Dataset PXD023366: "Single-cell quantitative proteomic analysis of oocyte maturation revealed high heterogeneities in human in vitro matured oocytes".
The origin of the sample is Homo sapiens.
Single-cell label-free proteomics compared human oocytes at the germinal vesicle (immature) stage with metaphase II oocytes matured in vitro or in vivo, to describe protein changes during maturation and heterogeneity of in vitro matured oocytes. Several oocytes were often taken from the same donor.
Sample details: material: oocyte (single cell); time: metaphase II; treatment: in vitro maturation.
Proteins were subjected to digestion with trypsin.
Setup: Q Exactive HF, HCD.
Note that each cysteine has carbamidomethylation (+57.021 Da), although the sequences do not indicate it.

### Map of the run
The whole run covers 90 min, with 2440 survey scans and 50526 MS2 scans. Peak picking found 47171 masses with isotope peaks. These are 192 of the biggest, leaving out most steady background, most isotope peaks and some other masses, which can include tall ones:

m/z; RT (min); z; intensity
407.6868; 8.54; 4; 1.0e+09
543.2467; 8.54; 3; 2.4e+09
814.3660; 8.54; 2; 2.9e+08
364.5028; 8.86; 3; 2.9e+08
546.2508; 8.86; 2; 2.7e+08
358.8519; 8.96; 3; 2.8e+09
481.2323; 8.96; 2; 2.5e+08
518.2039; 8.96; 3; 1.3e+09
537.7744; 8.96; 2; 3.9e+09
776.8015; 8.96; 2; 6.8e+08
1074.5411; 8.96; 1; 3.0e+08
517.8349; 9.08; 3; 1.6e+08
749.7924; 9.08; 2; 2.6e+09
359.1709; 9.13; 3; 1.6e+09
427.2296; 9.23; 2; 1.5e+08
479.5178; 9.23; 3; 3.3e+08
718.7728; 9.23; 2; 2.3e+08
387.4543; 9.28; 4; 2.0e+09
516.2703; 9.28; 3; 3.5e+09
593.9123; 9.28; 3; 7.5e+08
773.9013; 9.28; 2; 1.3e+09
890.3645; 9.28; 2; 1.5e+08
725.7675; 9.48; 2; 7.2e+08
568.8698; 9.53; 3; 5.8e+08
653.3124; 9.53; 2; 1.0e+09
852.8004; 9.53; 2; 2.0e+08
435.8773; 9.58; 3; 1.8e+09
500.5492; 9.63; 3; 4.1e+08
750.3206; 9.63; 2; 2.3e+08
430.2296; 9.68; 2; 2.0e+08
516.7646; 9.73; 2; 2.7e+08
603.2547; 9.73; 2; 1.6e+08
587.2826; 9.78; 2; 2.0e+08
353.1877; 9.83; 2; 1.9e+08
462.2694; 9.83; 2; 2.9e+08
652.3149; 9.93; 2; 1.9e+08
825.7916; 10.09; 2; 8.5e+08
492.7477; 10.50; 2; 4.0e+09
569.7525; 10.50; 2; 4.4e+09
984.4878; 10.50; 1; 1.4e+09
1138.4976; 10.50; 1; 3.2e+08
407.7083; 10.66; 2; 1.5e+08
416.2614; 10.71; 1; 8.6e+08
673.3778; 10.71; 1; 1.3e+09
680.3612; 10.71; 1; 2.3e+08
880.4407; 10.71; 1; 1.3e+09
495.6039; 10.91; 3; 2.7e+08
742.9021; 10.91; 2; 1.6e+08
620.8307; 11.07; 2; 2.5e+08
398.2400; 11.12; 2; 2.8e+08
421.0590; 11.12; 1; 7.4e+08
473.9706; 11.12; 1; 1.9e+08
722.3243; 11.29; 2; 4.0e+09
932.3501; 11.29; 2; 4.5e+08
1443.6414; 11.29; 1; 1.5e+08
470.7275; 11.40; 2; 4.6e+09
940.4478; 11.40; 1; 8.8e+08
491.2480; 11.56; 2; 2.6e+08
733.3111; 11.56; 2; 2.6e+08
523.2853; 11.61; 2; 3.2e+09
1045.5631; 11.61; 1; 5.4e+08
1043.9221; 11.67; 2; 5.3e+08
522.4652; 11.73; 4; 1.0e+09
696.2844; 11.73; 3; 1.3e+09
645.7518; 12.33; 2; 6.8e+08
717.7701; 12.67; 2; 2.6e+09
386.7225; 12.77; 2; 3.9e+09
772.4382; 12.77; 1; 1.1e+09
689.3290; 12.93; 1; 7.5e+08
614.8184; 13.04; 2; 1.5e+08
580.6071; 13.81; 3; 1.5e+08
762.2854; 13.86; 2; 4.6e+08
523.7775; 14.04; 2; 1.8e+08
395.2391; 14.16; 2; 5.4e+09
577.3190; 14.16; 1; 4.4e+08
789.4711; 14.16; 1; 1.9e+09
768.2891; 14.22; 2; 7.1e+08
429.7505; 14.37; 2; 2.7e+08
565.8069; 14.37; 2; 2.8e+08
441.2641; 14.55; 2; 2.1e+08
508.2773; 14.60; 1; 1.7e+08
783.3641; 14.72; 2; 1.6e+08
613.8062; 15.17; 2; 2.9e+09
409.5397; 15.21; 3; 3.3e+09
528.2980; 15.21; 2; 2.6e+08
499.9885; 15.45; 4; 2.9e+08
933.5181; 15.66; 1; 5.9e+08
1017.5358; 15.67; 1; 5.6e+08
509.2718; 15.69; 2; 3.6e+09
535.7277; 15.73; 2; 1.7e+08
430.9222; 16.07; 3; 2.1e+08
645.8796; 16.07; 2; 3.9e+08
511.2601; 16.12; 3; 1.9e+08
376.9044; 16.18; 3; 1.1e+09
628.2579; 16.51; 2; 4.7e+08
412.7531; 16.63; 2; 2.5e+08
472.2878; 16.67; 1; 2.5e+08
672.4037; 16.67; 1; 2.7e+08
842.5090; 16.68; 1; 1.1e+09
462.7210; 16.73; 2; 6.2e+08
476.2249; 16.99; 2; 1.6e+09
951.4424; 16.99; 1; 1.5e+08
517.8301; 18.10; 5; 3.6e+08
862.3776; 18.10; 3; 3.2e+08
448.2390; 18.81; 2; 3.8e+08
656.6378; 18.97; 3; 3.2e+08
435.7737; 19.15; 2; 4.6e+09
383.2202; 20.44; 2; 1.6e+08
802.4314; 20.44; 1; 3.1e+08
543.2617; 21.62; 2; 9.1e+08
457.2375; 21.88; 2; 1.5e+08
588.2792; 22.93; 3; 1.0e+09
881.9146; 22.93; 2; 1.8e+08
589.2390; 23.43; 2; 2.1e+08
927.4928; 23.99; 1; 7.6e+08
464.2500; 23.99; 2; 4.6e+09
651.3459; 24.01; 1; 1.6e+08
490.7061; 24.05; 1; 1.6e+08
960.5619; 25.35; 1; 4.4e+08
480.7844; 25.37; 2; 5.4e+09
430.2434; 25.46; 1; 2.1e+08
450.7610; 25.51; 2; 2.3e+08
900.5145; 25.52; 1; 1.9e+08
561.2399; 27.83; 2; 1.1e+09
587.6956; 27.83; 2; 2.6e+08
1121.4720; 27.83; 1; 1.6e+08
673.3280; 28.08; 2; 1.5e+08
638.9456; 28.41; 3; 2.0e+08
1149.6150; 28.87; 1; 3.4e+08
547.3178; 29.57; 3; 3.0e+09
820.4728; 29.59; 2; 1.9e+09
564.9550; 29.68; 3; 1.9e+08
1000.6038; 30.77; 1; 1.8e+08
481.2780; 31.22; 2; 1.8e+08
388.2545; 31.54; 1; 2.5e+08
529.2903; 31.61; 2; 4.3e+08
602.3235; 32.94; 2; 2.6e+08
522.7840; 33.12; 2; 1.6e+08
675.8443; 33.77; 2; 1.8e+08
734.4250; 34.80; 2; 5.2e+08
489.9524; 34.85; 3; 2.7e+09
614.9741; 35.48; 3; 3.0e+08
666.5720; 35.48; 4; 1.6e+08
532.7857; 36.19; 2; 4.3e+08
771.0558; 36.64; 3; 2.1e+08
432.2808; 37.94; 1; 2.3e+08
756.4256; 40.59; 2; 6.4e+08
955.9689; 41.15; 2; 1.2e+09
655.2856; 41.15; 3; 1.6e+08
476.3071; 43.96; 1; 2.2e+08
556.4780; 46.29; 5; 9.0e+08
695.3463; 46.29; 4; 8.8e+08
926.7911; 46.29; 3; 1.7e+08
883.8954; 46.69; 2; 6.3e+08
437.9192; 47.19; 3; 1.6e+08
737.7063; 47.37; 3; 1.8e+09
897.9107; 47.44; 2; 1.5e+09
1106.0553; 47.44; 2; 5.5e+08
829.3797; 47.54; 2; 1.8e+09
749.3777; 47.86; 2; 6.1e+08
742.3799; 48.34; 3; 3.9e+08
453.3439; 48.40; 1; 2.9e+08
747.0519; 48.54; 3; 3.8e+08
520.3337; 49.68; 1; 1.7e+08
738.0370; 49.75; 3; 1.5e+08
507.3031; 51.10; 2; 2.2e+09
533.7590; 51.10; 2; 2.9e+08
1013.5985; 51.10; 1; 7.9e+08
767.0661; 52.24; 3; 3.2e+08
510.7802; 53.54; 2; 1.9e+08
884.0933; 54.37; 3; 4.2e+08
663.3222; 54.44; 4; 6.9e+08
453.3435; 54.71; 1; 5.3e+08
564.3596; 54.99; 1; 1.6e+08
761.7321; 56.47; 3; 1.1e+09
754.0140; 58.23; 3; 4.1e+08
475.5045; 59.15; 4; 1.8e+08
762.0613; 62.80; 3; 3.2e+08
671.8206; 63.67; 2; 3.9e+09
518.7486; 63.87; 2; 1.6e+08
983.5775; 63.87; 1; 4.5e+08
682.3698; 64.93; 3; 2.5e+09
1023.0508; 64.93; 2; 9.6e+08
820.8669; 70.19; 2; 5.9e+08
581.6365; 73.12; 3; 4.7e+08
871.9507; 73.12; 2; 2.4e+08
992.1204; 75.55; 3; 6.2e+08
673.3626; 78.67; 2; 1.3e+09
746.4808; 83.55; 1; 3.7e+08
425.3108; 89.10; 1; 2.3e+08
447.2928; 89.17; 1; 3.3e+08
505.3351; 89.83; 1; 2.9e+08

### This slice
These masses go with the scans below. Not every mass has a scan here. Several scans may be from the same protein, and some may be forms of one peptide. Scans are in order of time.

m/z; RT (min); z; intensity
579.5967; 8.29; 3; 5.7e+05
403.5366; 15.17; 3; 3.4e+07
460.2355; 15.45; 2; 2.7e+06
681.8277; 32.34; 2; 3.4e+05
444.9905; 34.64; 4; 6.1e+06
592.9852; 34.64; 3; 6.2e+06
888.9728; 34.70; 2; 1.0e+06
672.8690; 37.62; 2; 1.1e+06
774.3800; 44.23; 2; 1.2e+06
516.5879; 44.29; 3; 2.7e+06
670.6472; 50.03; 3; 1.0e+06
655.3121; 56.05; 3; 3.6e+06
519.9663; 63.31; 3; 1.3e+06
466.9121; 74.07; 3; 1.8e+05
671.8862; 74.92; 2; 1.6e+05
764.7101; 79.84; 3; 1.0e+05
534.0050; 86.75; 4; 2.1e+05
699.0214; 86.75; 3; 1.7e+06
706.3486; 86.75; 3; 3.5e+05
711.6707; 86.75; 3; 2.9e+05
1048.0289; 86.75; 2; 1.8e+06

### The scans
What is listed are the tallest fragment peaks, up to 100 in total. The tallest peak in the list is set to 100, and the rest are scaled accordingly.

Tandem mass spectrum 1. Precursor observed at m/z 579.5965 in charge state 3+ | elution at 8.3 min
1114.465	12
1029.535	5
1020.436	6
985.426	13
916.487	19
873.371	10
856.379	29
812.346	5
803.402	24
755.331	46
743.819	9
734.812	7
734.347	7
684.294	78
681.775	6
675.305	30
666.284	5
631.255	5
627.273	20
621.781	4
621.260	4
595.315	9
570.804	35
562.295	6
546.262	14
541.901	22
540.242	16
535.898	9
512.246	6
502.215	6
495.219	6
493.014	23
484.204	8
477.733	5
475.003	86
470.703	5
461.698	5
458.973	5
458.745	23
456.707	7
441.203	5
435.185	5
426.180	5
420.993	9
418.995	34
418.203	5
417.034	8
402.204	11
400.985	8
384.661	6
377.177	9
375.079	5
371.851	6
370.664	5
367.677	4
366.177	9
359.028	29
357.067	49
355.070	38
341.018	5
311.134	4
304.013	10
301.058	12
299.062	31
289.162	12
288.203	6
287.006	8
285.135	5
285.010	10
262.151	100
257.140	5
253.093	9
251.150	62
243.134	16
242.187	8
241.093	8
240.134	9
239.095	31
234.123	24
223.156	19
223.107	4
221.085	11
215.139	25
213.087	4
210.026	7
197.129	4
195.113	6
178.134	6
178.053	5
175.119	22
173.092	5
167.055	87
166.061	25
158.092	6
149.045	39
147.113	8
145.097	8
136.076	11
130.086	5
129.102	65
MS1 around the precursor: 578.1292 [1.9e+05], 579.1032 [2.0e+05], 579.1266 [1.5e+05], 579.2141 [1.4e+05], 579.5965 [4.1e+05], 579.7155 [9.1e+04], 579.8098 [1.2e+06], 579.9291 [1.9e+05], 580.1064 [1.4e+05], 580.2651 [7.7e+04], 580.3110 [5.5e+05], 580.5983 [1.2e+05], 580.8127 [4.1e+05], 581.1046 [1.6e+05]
Possible identities:
1) LHDEKEETAGSYDSR	confident, 99%
Protein: Protein diaphanous homolog 1 (DIAPH1, O60610)
Assignments:
ion	m/z
y1 +R	175.119
y2 +S	262.151
y3 +D	377.177
y4 +Y	540.242
y5 +S	627.273
y6 +G	684.294
y7 +A	755.331
y8 +T	856.379
y9 +E	985.426
y10 +E	1114.465
y11(2+) +K	621.781
y13(2+) +DE	743.819
y14(2+) +H	812.346
y14(3+)	541.901
b2 +LH	251.150
b3 +D	366.177
b4 +E	495.219
b7(2+) +KEE	441.203
y1-NH3	158.092
y6-H2O	666.284
y9-H2O(2+)	484.204
y13-H2O(2+)	734.812
b6-H2O	734.347
b6-H2O(2+)	367.677
a2	223.156
internal DEKE	502.215
imm. Y	136.076
Apparently also in the isolation window: EILKEQENR (2+), giving b2 243.134, y2 289.162, y3 418.203, y4 546.262, y5 675.305, y6 803.402, y7 916.487

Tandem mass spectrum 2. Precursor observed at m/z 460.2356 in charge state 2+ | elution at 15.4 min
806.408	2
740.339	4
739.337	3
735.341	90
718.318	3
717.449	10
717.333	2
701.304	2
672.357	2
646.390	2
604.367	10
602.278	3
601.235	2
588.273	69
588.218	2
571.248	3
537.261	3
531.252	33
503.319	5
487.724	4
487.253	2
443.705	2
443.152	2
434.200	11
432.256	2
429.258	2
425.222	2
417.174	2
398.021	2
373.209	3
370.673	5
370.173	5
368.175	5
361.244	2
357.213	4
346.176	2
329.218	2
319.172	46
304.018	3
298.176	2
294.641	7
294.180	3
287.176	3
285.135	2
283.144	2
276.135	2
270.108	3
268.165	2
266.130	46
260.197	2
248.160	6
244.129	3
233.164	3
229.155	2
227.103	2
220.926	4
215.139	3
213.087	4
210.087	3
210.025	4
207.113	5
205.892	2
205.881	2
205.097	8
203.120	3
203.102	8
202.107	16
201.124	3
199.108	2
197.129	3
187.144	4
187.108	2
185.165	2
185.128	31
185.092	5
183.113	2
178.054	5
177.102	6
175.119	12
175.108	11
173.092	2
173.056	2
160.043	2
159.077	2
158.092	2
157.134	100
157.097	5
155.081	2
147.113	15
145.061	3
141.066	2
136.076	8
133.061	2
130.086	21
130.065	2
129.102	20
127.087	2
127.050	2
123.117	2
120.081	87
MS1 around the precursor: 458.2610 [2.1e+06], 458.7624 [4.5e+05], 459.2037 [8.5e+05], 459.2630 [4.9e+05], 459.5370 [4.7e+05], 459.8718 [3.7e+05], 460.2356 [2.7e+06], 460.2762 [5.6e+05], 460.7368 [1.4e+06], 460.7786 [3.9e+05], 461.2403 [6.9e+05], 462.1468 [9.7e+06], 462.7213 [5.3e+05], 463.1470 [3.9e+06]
Possible identities:
1) AIFGPDGSR	confident, 99%
Protein: Developmental pluripotency-associated 5 protein (DPPA5, A6NC42)
Assignments:
ion	m/z
y1 +R	175.119
y3 +GS	319.172
y4 +D	434.200
y5 +P	531.252
y5(2+)	266.130
y6 +G	588.273
y6(2+)	294.641
y7 +F	735.341
y7(2+)	368.175
b2 +AI	185.128
y1-NH3	158.092
y4-NH3	417.174
y6-NH3	571.248
y7-H2O	717.333
y7-NH3	718.318
a2	157.134
internal GS-H2O	127.050
internal GP-CO	127.087
internal GS	145.061
internal GP	155.081
internal DG	173.056
internal FG-CO	177.102
internal PD-CO	185.092
internal FG	205.097
internal PD	213.087
internal GPD	270.108
imm. F	120.081

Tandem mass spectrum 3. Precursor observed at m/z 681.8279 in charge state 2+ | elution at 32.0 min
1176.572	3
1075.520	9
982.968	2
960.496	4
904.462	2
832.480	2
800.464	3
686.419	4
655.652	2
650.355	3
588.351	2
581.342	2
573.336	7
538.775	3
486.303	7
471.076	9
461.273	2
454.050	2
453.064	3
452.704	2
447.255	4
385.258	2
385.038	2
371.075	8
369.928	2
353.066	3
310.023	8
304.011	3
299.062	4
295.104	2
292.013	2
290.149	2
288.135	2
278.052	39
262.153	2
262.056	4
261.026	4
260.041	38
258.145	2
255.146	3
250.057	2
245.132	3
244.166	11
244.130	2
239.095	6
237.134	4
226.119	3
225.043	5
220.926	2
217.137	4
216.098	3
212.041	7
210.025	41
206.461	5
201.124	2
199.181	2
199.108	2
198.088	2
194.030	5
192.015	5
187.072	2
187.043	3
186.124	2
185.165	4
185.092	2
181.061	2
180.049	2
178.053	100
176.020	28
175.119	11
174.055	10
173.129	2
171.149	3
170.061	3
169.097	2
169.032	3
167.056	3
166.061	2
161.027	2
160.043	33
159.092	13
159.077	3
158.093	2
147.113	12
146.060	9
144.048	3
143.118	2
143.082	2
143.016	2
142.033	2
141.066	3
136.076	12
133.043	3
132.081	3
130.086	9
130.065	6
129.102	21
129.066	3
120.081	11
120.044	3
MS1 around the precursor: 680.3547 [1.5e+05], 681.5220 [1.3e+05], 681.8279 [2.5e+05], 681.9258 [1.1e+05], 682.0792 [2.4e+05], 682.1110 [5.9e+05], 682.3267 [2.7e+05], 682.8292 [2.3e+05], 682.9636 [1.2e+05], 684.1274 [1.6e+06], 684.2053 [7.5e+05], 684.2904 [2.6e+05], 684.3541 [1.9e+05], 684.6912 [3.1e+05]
Possible identities:
1) WTDCNLSPTLR	probable, 90%
Protein: NACHT, LRR and PYD domains-containing protein 7 (NLRP7, Q8WX94)
Assignments:
ion	m/z
y1 +R	175.119
y4 +PTL	486.303
y5 +S	573.336
y6 +L	686.419
y7 +N	800.464
y8 +C	960.496
y9 +D	1075.520
y10 +T	1176.572
b2 +WT	288.135
y1-NH3	158.093
imm. C(cam)	133.043
imm. W	159.092

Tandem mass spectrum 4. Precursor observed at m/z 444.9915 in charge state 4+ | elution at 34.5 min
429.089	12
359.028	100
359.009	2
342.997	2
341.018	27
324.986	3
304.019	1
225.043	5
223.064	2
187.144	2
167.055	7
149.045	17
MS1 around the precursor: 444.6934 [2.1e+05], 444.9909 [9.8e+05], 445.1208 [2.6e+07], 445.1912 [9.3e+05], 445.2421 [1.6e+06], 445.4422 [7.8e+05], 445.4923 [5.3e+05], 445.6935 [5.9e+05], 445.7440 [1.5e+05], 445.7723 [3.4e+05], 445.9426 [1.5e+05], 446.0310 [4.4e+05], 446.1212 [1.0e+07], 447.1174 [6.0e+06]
Possible identities:
1) TLTHLTLAGHIEWER	possible, 60%
Protein: NACHT, LRR and PYD domains-containing protein 7 (NLRP7, Q8WX94), if the peptide is right
Assignments:
ion	m/z
a2	187.144

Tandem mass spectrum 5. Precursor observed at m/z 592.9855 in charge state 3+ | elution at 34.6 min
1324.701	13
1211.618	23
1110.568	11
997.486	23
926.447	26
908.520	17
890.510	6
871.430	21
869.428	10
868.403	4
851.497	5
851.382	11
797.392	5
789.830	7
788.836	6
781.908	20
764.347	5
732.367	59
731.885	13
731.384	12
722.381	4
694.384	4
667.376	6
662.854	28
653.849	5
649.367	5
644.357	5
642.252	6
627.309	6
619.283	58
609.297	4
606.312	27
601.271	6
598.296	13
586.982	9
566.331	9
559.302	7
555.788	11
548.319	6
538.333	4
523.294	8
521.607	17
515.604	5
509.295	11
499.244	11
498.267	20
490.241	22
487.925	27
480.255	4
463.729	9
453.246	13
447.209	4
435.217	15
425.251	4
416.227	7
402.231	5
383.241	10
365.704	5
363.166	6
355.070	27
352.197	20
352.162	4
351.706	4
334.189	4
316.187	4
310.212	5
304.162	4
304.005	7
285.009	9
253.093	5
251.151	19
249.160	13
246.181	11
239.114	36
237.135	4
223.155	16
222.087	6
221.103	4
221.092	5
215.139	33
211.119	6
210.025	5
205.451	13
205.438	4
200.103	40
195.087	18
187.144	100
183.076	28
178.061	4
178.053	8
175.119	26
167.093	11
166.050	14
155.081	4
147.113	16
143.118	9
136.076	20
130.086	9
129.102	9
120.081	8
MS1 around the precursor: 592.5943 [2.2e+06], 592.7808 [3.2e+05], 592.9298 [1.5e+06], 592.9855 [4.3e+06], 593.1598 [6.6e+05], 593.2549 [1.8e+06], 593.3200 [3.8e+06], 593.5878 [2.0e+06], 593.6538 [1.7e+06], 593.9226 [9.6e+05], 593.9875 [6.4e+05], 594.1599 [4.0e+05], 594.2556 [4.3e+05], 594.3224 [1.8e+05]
Possible identities:
1) TLTHLTLAGHIEWER	confident, 99%
Protein: NACHT, LRR and PYD domains-containing protein 7 (NLRP7, Q8WX94)
Assignments:
ion	m/z
y1 +R	175.119
y2 +E	304.162
y3 +W	490.241
y4 +E	619.283
y5 +I	732.367
y6 +H	869.428
y6(2+)	435.217
y7 +G	926.447
y7(2+)	463.729
y8 +A	997.486
y8(2+)	499.244
y9 +L	1110.568
y9(2+)	555.788
y10 +T	1211.618
y10(2+)	606.312
y11 +L	1324.701
y11(2+)	662.854
y12(2+) +H	731.384
y12(3+)	487.925
y13(2+) +T	781.908
y13(3+)	521.607
y14(3+) +L	559.302
b2 +TL	215.139
b3 +T	316.187
b4 +H	453.246
b5 +L	566.331
b6 +T	667.376
b6(2+)	334.189
b8 +LA	851.497
b9 +G	908.520
b10(2+) +H	523.294
b12(2+) +IE	644.357
y4-H2O	601.271
y11-H2O(2+)	653.849
y12-H2O(2+)	722.381
b5-H2O	548.319
b6-H2O	649.367
b9-H2O	890.510
a2	187.144
a4	425.251
a5	538.333
precursor-H2O(3+)	586.982
internal GH-CO	167.093
internal GH	195.087
internal TH-CO	211.119
internal TH-H2O	221.103
internal HL-CO	223.155
internal TH	239.114
internal HL	251.151
internal LTH	352.197
y12(2+) M+1	731.885

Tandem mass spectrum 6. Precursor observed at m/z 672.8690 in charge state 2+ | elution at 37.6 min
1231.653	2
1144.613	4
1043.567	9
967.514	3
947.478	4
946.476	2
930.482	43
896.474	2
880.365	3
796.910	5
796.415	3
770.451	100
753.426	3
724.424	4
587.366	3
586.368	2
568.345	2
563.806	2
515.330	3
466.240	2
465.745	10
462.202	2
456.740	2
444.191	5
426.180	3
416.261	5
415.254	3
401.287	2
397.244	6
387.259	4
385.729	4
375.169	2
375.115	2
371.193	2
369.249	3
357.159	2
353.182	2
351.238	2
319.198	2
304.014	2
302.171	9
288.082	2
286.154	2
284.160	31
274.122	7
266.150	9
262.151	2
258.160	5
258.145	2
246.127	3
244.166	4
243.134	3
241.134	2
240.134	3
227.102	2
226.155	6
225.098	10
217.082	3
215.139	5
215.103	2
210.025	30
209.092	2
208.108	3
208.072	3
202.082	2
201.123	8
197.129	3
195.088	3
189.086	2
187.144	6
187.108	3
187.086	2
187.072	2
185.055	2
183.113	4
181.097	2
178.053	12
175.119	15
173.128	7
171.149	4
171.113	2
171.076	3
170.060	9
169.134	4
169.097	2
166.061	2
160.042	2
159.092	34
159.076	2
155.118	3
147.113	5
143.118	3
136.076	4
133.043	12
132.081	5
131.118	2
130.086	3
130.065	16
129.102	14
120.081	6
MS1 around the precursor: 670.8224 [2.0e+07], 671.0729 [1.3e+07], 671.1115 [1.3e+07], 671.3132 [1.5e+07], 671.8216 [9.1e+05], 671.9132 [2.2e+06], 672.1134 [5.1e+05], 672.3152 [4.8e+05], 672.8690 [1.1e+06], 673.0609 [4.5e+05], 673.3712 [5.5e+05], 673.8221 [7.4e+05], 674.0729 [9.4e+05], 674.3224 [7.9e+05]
Possible identities:
1) LSTLCPSAVLQR	confident, 99%
Protein: Cullin-associated NEDD8-dissociated protein 1 (CAND1, Q86VP6)
Assignments:
ion	m/z
y1 +R	175.119
y3 +LQ	416.261
y4 +V	515.330
y5 +A	586.368
y7 +PS	770.451
y7(2+)	385.729
y8 +C	930.482
y8(2+)	465.745
y9 +L	1043.567
y10 +T	1144.613
y11 +S	1231.653
b2 +LS	201.123
b3 +T	302.171
b4 +L	415.254
y2-NH3	286.154
y7-NH3	753.426
y8-H2O(2+)	456.740
y10-H2O(2+)	563.806
b2-H2O	183.113
b3-H2O	284.160
b4-H2O	397.244
a2	173.128
a4	387.259
internal AV-CO	143.118
internal SA	159.076
internal ST-H2O	171.076
internal AV	171.113
internal TL-CO	187.144
internal ST	189.086
internal TL-H2O	197.129
internal TL	215.139
internal SAV-H2O	240.134
internal LC-CO	246.127
internal SAV	258.145
internal LC	274.122
internal TLC-H2O	357.159
internal TLC	375.169
internal STLC	462.202
imm. C(cam)	133.043

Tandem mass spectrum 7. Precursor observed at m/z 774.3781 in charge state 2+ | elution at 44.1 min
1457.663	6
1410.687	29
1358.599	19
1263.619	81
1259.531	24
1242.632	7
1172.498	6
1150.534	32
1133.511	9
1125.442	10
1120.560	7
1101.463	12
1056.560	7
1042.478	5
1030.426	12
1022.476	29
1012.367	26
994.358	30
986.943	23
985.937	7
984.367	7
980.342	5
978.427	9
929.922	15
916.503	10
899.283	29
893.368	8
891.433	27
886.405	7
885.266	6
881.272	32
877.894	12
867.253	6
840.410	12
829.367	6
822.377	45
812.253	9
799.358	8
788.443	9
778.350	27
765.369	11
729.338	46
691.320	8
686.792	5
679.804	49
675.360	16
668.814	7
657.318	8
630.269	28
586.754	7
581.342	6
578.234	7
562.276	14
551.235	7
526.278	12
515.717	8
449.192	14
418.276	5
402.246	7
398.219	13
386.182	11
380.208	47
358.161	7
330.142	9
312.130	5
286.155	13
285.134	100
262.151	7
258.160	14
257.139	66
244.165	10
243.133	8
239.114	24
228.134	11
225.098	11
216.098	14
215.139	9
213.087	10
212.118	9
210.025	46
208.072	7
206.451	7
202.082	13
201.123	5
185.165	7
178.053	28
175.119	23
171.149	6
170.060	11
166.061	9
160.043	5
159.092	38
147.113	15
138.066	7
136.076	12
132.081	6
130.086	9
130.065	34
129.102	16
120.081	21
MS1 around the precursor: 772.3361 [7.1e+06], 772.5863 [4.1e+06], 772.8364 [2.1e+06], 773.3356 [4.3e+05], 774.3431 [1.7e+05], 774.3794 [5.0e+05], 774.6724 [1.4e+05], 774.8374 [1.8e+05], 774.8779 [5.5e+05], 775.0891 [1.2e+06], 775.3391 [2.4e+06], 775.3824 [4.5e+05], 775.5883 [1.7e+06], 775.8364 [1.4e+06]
Possible identities:
1) HFLQMLSLENCR	confident, 99%
Protein: NACHT, LRR and PYD domains-containing protein 7 (NLRP7, Q8WX94)
Assignments:
ion	m/z
y1 +R	175.119
y3 +NC	449.192
y4 +E	578.234
y5 +L	691.320
y6 +S	778.350
y7 +L	891.433
y8 +M	1022.476
y9 +Q	1150.534
y10 +L	1263.619
y11 +F	1410.687
b2 +HF	285.134
b3 +L	398.219
b4 +Q	526.278
b5 +M	657.318
y9-NH3	1133.511
b3-H2O	380.208
b7-NH3	840.410
a2	257.139
precursor-H2O(2+)	765.369
imm. F	120.081

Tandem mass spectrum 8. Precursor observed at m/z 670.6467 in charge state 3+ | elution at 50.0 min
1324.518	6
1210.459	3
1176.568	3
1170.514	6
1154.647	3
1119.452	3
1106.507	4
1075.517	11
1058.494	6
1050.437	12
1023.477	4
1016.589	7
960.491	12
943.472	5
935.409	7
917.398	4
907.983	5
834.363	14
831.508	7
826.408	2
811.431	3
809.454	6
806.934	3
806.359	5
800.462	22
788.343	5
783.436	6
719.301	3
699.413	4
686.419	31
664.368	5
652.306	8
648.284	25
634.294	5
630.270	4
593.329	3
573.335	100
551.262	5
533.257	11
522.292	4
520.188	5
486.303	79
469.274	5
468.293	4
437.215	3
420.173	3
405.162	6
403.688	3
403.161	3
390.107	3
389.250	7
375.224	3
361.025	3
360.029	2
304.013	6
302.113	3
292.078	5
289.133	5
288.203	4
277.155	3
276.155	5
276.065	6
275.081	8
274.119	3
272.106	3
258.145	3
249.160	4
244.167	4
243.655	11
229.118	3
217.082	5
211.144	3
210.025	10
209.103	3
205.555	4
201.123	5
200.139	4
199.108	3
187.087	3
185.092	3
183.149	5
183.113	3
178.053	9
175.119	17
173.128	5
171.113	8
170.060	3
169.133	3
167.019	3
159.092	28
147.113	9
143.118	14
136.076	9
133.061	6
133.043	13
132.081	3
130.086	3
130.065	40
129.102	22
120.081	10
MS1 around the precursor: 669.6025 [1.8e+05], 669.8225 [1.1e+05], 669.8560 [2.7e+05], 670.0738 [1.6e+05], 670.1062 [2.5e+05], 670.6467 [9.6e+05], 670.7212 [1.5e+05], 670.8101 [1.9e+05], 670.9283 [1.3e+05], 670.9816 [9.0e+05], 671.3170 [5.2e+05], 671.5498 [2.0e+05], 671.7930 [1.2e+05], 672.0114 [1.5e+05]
Relative to scan 3, the neutral mass is about 647.28 Da heavier. The peaks in common include that scan's y1, y4, y5, y6, y7, y8, y9 and y10. Shifted by that mass: that scan's b2 to 935.409 (b7 here).
Possible identities:
1) KCMLDWTDCNLSPTLR	confident, 99%
Protein: NACHT, LRR and PYD domains-containing protein 7 (NLRP7, Q8WX94)
Assignments:
ion	m/z
y1 +R	175.119
y2 +L	288.203
y3 +T	389.250
y4 +P	486.303
y4(2+)	243.655
y5 +S	573.335
y6 +L	686.419
y7 +N	800.462
y8 +C	960.491
y9 +D	1075.517
y10 +T	1176.568
b2 +KC	289.133
b3 +M	420.173
b4 +L	533.257
b5 +D	648.284
b6 +W	834.363
b7 +T	935.409
b8 +D	1050.437
b9 +C	1210.459
b10 +N	1324.518
b11(2+) +L	719.301
y4-H2O	468.293
y4-NH3	469.274
y7-NH3	783.436
y8-NH3	943.472
y9-NH3	1058.494
b2-NH3	272.106
b5-H2O	630.270
b7-H2O	917.398
internal PT-CO	171.113
internal LS-CO	173.128
internal LS-H2O	183.113
internal SP	185.092
internal PT	199.108
internal LS	201.123
internal TD	217.082
internal LD	229.118
internal DW-CO	274.119
internal CN	275.081
internal DC	276.065
internal CM	292.078
internal DW	302.113
internal DCN	390.107
internal DWT	403.161
internal CML	405.162
internal CMLD	520.188
imm. C(cam)	133.043
imm. W	159.092

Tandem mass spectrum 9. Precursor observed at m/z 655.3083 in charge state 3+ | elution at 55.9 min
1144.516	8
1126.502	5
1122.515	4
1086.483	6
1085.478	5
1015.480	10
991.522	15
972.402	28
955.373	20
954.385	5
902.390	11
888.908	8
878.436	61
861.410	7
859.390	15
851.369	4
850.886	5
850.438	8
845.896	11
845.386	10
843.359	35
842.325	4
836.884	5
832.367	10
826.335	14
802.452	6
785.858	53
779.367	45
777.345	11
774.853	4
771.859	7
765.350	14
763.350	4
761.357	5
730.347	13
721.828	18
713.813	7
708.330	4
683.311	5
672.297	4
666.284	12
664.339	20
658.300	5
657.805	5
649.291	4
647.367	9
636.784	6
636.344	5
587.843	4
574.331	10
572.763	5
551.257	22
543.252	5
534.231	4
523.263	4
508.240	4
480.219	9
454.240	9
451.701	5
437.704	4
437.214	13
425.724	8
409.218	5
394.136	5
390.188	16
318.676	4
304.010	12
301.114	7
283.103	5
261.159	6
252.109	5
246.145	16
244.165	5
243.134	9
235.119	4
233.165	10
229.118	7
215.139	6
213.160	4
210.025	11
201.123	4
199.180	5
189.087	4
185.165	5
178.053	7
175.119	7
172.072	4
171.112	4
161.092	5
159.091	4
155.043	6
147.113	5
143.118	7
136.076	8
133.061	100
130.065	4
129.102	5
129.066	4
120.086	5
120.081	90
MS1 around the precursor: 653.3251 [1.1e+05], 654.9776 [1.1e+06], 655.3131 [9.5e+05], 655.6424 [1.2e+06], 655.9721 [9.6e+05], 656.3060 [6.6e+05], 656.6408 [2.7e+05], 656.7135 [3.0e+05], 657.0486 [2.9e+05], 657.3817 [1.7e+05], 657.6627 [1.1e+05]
Possible identities: unknown

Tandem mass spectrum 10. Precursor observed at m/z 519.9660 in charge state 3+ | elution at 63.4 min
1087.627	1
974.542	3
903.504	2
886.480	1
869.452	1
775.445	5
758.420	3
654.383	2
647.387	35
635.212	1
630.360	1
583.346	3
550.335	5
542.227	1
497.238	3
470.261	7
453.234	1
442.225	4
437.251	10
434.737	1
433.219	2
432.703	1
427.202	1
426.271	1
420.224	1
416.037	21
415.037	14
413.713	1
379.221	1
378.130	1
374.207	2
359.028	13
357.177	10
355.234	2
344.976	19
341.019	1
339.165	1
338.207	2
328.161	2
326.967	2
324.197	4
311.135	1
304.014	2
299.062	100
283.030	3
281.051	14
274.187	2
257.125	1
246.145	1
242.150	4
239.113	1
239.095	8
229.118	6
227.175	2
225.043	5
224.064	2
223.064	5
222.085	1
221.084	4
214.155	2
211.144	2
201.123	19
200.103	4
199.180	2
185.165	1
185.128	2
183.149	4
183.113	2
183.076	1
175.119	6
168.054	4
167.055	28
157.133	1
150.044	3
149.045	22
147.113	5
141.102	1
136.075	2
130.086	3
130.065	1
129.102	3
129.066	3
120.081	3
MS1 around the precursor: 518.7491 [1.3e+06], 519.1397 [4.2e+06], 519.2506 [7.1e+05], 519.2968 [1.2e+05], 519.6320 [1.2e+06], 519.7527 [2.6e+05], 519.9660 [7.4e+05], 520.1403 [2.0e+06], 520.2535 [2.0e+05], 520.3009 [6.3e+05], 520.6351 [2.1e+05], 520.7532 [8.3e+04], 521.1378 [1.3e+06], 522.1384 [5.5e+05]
Possible identities:
1) DLQLLAQQPIYVR via the M+1 peak	confident, 99%
Protein: NACHT, LRR and PYD domains-containing protein 7 (NLRP7, Q8WX94)
Assignments:
ion	m/z
y1 +R	175.119
y2 +V	274.187
y3 +Y	437.251
y4 +I	550.335
y5 +P	647.387
y5(2+)	324.197
y6 +Q	775.445
y7 +Q	903.504
y8 +A	974.542
y9 +L	1087.627
b2 +DL	229.118
b3 +Q	357.177
b4 +L	470.261
b5 +L	583.346
b6 +A	654.383
y3-NH3	420.224
y5-NH3	630.360
y6-NH3	758.420
y7-NH3	886.480
b3-H2O	339.165
b4-NH3	453.234
a2	201.123
internal AQQ	328.161
internal LQL	355.234
internal PIY	374.207
internal QLLA	426.271
imm. Y	136.075

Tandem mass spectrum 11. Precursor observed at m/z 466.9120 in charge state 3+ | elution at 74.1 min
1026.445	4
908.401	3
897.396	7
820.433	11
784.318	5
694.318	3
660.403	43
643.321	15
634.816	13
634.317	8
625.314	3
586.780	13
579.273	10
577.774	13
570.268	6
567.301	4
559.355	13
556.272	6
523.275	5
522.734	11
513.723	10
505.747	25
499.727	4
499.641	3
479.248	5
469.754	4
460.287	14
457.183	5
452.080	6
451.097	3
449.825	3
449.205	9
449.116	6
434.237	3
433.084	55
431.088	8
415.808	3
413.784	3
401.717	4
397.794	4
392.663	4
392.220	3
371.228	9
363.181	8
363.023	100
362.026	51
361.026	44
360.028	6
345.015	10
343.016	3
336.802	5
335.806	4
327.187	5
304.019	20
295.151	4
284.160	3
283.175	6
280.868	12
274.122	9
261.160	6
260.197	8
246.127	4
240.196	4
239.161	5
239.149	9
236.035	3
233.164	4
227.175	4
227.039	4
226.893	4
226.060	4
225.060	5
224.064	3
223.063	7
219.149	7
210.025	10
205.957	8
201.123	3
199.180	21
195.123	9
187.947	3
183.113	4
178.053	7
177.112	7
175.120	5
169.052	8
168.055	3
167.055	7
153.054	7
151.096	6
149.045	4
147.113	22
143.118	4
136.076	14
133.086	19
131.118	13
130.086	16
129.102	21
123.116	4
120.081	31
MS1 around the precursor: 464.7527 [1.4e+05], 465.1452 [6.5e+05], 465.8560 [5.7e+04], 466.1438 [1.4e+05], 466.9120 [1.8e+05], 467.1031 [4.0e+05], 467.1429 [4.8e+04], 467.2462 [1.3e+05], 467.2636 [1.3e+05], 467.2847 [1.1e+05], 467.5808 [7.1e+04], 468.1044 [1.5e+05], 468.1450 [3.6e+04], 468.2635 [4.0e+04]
Possible identities:
1) ILFVVDGLDELK with a calcium ion in place of two protons (+37.947 Da); the site is not settled	possible, 40%
Protein: NACHT, LRR and PYD domains-containing protein 7 (NLRP7, Q8WX94), if the peptide is right
Assignments:
ion	m/z
y1 +K	147.113
y2 +L	260.197
y3(2+) +E	195.123
y10(2+)	586.780
y11(2+) +L	643.321
b2 +IL	227.175
y1-H2O	129.102
y1-NH3	130.086
y3-H2O	371.228
y8-H2O	908.401
y10-H2O(2+)	577.774
y11-H2O(2+)	634.317
a2	199.180
imm. F	120.081
y11-H2O(2+) M+1	634.816

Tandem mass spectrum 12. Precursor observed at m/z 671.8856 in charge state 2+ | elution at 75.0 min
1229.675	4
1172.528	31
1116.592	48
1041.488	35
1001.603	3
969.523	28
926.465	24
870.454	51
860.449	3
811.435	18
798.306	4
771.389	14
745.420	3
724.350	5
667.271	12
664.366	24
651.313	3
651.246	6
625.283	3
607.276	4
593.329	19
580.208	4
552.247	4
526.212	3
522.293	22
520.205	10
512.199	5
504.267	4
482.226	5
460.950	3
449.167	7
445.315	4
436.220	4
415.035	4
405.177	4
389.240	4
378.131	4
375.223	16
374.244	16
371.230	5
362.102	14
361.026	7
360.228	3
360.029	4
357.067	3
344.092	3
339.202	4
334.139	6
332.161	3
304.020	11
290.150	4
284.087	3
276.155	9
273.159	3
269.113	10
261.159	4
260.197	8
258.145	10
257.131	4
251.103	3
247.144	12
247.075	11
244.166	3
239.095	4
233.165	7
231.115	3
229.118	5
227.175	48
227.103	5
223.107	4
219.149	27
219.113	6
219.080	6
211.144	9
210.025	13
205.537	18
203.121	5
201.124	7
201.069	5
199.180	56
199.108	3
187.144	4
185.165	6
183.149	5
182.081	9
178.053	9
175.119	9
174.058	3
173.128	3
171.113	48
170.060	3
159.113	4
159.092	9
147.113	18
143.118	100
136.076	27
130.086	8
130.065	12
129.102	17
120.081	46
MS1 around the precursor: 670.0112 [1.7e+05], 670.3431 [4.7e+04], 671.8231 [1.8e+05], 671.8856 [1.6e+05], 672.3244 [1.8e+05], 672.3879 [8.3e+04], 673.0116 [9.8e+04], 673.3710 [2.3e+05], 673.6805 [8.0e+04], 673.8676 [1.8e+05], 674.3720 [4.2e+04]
Possible identities:
1) ILFVVD[Dehydrated]GLDELK	probable, 85%
Protein: NACHT, LRR and PYD domains-containing protein 7 (NLRP7, Q8WX94)
Assignments:
ion	m/z
y1 +K	147.113
y2 +L	260.197
y3 +E	389.240
y4 +D	504.267
y7 +D[Dehydrated]GL	771.389
y8 +V	870.454
y9 +V	969.523
y10 +F	1116.592
y11 +L	1229.675
b2 +IL	227.175
b3 +F	374.244
y1-H2O	129.102
y1-NH3	130.086
y3-H2O	371.230
a2	199.180
internal LFV	360.228
imm. F	120.081

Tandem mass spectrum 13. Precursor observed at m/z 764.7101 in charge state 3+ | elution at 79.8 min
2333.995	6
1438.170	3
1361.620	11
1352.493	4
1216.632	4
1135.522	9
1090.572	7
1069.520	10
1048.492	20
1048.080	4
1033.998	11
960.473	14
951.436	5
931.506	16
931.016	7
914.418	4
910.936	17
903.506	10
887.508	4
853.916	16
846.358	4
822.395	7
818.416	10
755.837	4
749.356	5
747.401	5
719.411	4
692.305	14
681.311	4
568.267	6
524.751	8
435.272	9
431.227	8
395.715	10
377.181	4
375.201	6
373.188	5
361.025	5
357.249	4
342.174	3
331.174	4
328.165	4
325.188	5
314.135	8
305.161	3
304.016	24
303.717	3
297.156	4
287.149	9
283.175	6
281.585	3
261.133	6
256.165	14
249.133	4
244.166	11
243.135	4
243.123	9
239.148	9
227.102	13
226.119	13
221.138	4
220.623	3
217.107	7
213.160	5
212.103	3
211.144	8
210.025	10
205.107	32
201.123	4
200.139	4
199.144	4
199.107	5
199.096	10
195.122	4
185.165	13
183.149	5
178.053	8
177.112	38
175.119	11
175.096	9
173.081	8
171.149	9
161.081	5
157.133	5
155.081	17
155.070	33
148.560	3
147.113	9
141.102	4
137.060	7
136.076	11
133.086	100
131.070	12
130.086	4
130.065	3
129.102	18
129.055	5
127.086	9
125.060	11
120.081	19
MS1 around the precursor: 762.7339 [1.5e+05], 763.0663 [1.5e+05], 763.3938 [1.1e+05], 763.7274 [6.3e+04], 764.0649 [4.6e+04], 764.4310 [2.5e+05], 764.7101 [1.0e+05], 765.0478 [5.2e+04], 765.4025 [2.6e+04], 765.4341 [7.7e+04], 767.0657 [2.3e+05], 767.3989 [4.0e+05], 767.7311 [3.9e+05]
Possible identities: none found

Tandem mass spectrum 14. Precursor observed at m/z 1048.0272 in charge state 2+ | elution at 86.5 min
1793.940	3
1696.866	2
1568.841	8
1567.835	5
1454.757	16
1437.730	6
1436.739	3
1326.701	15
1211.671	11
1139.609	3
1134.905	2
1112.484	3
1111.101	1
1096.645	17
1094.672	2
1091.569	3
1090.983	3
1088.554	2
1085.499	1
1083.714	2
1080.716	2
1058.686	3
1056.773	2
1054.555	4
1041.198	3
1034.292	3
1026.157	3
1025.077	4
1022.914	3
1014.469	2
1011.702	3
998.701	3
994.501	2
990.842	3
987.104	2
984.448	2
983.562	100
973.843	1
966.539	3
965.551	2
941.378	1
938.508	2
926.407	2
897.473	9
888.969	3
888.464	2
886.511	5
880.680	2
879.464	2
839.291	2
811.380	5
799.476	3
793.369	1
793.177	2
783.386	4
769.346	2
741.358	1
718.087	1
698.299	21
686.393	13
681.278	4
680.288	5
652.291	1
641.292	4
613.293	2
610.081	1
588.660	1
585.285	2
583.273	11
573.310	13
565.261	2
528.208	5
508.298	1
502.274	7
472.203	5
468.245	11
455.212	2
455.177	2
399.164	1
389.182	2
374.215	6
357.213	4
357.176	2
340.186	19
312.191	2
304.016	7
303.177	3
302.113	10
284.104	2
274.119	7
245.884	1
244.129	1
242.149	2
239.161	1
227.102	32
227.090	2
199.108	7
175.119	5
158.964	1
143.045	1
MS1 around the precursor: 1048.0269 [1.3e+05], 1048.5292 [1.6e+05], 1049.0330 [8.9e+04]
Possible identities:
1) DWPELQDDIPSILAQAQR	confident, 99%
Protein: NACHT, LRR and PYD domains-containing protein 7 (NLRP7, Q8WX94)
Assignments:
ion	m/z
y1 +R	175.119
y2 +Q	303.177
y3 +A	374.215
y4 +Q	502.274
y5 +A	573.310
y6 +L	686.393
y7 +I	799.476
y8 +S	886.511
y9 +P	983.562
y10 +I	1096.645
y11 +D	1211.671
y12 +D	1326.701
y13 +Q	1454.757
y14 +L	1567.835
y16 +PE	1793.940
y16(2+)	897.473
b2 +DW	302.113
b3 +P	399.164
b4 +E	528.208
b5 +L	641.292
b6 +Q	769.346
b9 +DDI	1112.484
y9-H2O	965.551
y9-NH3	966.539
y13-H2O	1436.739
y13-NH3	1437.730
y16-H2O(2+)	888.464
y16-NH3(2+)	888.969
b2-H2O	284.104
a2	274.119
a5	613.293
a6	741.358
internal PE-CO	199.108
internal PE	227.102
internal LQ	242.149
internal PEL	340.186
internal LQD	357.176
internal PELQ	468.245
internal LQDD	472.203
internal PELQD	583.273
internal PELQDD	698.299
y14 M+1	1568.841

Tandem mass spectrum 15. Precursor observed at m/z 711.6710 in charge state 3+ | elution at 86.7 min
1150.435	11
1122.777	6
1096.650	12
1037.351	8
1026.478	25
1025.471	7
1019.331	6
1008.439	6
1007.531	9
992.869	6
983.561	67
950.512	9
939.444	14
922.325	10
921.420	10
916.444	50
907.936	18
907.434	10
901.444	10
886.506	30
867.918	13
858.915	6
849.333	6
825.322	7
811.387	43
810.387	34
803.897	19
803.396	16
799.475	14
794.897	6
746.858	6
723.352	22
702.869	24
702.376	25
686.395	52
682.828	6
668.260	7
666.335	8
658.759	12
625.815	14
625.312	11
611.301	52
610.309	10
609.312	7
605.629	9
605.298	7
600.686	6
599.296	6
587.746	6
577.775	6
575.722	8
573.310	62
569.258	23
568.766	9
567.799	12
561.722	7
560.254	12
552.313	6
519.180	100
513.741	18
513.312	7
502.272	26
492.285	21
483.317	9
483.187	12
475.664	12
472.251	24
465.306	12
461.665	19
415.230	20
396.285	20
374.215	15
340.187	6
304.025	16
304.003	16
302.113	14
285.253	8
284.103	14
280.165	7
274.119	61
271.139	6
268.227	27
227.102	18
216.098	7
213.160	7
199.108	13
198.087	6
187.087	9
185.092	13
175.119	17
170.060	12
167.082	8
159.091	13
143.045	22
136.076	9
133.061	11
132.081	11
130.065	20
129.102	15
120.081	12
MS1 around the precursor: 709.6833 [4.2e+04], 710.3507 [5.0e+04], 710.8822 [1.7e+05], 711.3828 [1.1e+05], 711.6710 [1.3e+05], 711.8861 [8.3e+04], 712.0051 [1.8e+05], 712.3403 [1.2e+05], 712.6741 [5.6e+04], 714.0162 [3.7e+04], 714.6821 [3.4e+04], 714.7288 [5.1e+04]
Against scan 14, this peptide measures about 37.95 Da heavier. The peaks in common include that scan's y3, y4, y5, y6, y7, y8, y9 and y10. Moved by the same mass, divided by the ion's charge: scan 14's b9 to 1150.435, y16(2+) to 916.444.
Possible identities:
1) DWPELQDDIPSILAQAQR with a calcium ion in place of two protons (+37.947 Da) (unlocalised)	probable, 90%
Protein: NACHT, LRR and PYD domains-containing protein 7 (NLRP7, Q8WX94)
Assignments:
ion	m/z
y1 +R	175.119
y3 +AQ	374.215
y4 +Q	502.272
y5 +A	573.310
y6 +L	686.395
y7 +I	799.475
y8 +S	886.506
y9 +P	983.561
y9(2+)	492.285
y10 +I	1096.650
y12(2+) +D[Cation:Ca]D	682.828
y13(2+) +Q	746.858
y14(2+) +L	803.396
y15(2+) +E	867.918
y16(2+) +P	916.444
y16(3+)	611.301
b2 +DW	302.113
b7	922.325
b8 +D	1037.351
b9 +I	1150.435
y15-H2O(2+)	858.915
y16-H2O(2+)	907.434
y16-NH3(2+)	907.936
b2-H2O	284.103
b8-H2O	1019.331
a2	274.119
internal AQA	271.139
internal PEL	340.187
imm. W	159.091
y14(2+) M+1	803.897

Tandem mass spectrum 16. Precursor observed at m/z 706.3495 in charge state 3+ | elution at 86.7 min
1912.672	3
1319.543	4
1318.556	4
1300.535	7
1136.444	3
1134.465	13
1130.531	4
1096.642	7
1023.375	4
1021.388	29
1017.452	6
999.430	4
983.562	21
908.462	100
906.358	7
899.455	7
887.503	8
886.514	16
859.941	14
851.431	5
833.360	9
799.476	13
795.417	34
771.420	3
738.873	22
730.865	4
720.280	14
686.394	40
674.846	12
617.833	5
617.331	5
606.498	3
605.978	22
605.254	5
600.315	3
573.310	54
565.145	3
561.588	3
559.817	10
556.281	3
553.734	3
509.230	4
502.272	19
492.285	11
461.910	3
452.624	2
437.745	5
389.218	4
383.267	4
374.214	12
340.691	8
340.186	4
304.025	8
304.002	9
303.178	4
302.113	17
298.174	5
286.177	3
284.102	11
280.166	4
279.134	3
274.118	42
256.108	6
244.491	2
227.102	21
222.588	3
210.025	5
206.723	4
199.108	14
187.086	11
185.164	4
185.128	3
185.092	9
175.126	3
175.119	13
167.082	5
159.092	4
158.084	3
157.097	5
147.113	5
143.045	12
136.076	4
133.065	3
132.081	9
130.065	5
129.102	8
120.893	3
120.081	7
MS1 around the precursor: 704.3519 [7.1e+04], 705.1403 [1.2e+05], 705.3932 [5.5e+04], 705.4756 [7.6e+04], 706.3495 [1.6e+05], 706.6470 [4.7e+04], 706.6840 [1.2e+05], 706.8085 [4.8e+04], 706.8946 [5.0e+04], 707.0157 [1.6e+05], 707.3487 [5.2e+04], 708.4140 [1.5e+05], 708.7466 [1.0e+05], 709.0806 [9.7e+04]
Compared with scan 14, this peptide measures about 21.99 Da heavier. Shared peaks include that scan's y3, y4, y5, y6, y7, y8, y9 and y10. Shifted by that mass, divided by the ion's charge: scan 14's b9 to 1134.465, y16(2+) to 908.462.
Possible identities:
1) DWPELQDDIPSILAQAQR with a sodium ion in place of a proton (+21.982 Da) (unlocalised)	probable, 90%
Protein: NACHT, LRR and PYD domains-containing protein 7 (NLRP7, Q8WX94)
Assignments:
ion	m/z
y1 +R	175.119
y2 +Q	303.178
y3 +A	374.214
y4 +Q	502.272
y5 +A	573.310
y6 +L	686.394
y7 +I	799.476
y8 +S	886.514
y9 +P	983.562
y9(2+)	492.285
y10 +I	1096.642
y11(2+) +D[Cation:Na]	617.331
y12(2+) +D	674.846
y13(2+) +Q	738.873
y14(2+) +L	795.417
y15(2+) +E	859.941
y16(2+) +P	908.462
y16(3+)	605.978
b2 +DW	302.113
b8	1021.388
b9 +I	1134.465
b11 +PS	1318.556
y5-NH3	556.281
y15-NH3(2+)	851.431
y16-H2O(2+)	899.455
b2-H2O	284.102
b11-H2O	1300.535
a2	274.118
internal PS-CO	157.097
internal PS-H2O	167.082
internal PS	185.092
internal LA	185.128
internal PE-CO	199.108
internal PE	227.102
internal IPS-H2O	280.166
internal IPS	298.174
internal PEL	340.186
internal PELQDD[Cation:Na]	720.280
imm. W	159.092
y11(2+) M+1	617.833

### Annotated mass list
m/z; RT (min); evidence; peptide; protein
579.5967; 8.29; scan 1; LHDEKEETAGSYDSR; DIAPH1
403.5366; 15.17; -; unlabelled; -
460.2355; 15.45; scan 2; AIFGPDGSR; DPPA5
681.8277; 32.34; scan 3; WTDCNLSPTLR; NLRP7
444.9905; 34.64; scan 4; TLTHLTLAGHIEWER (uncertain); NLRP7, if the peptide is right
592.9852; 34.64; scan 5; TLTHLTLAGHIEWER; NLRP7
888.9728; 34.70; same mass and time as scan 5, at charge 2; TLTHLTLAGHIEWER; NLRP7
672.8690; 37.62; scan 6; LSTLCPSAVLQR; CAND1
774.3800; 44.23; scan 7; HFLQMLSLENCR; NLRP7
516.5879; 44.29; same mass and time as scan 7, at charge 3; HFLQMLSLENCR; NLRP7
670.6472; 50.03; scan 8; KCMLDWTDCNLSPTLR; NLRP7
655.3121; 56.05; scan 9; unlabelled; -
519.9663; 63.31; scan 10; DLQLLAQQPIYVR via the M+1 peak; NLRP7
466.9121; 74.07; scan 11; ILFVVDGLDELK with a calcium ion in place of two protons (+37.947 Da); the site is not settled (only a guess); NLRP7, if the peptide is right
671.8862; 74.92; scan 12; ILFVVD[Dehydrated]GLDELK; NLRP7
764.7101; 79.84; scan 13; unlabelled; -
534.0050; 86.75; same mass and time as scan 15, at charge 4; DWPELQDDIPSILAQAQR plus a calcium ion in place of two protons (+37.947 Da), site not determined; NLRP7
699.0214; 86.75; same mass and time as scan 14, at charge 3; DWPELQDDIPSILAQAQR; NLRP7
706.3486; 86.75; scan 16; DWPELQDDIPSILAQAQR and a sodium ion in place of a proton (+21.982 Da), position not fixed by the fragments; NLRP7
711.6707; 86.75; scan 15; DWPELQDDIPSILAQAQR with a calcium ion in place of two protons (+37.947 Da); the site is not settled; NLRP7
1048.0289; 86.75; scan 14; DWPELQDDIPSILAQAQR; NLRP7

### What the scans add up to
- Scans 3, 5, 7, 8, 10, 12, 14, 15 and 16: 7 peptides of NACHT, LRR and PYD domains-containing protein 7 (NLRP7, Q8WX94). These scans cover residues 190-205, 230-259, 308-320, 732-746 and 818-829 of its 980 residues. Scans 4 and 11 may belong here too.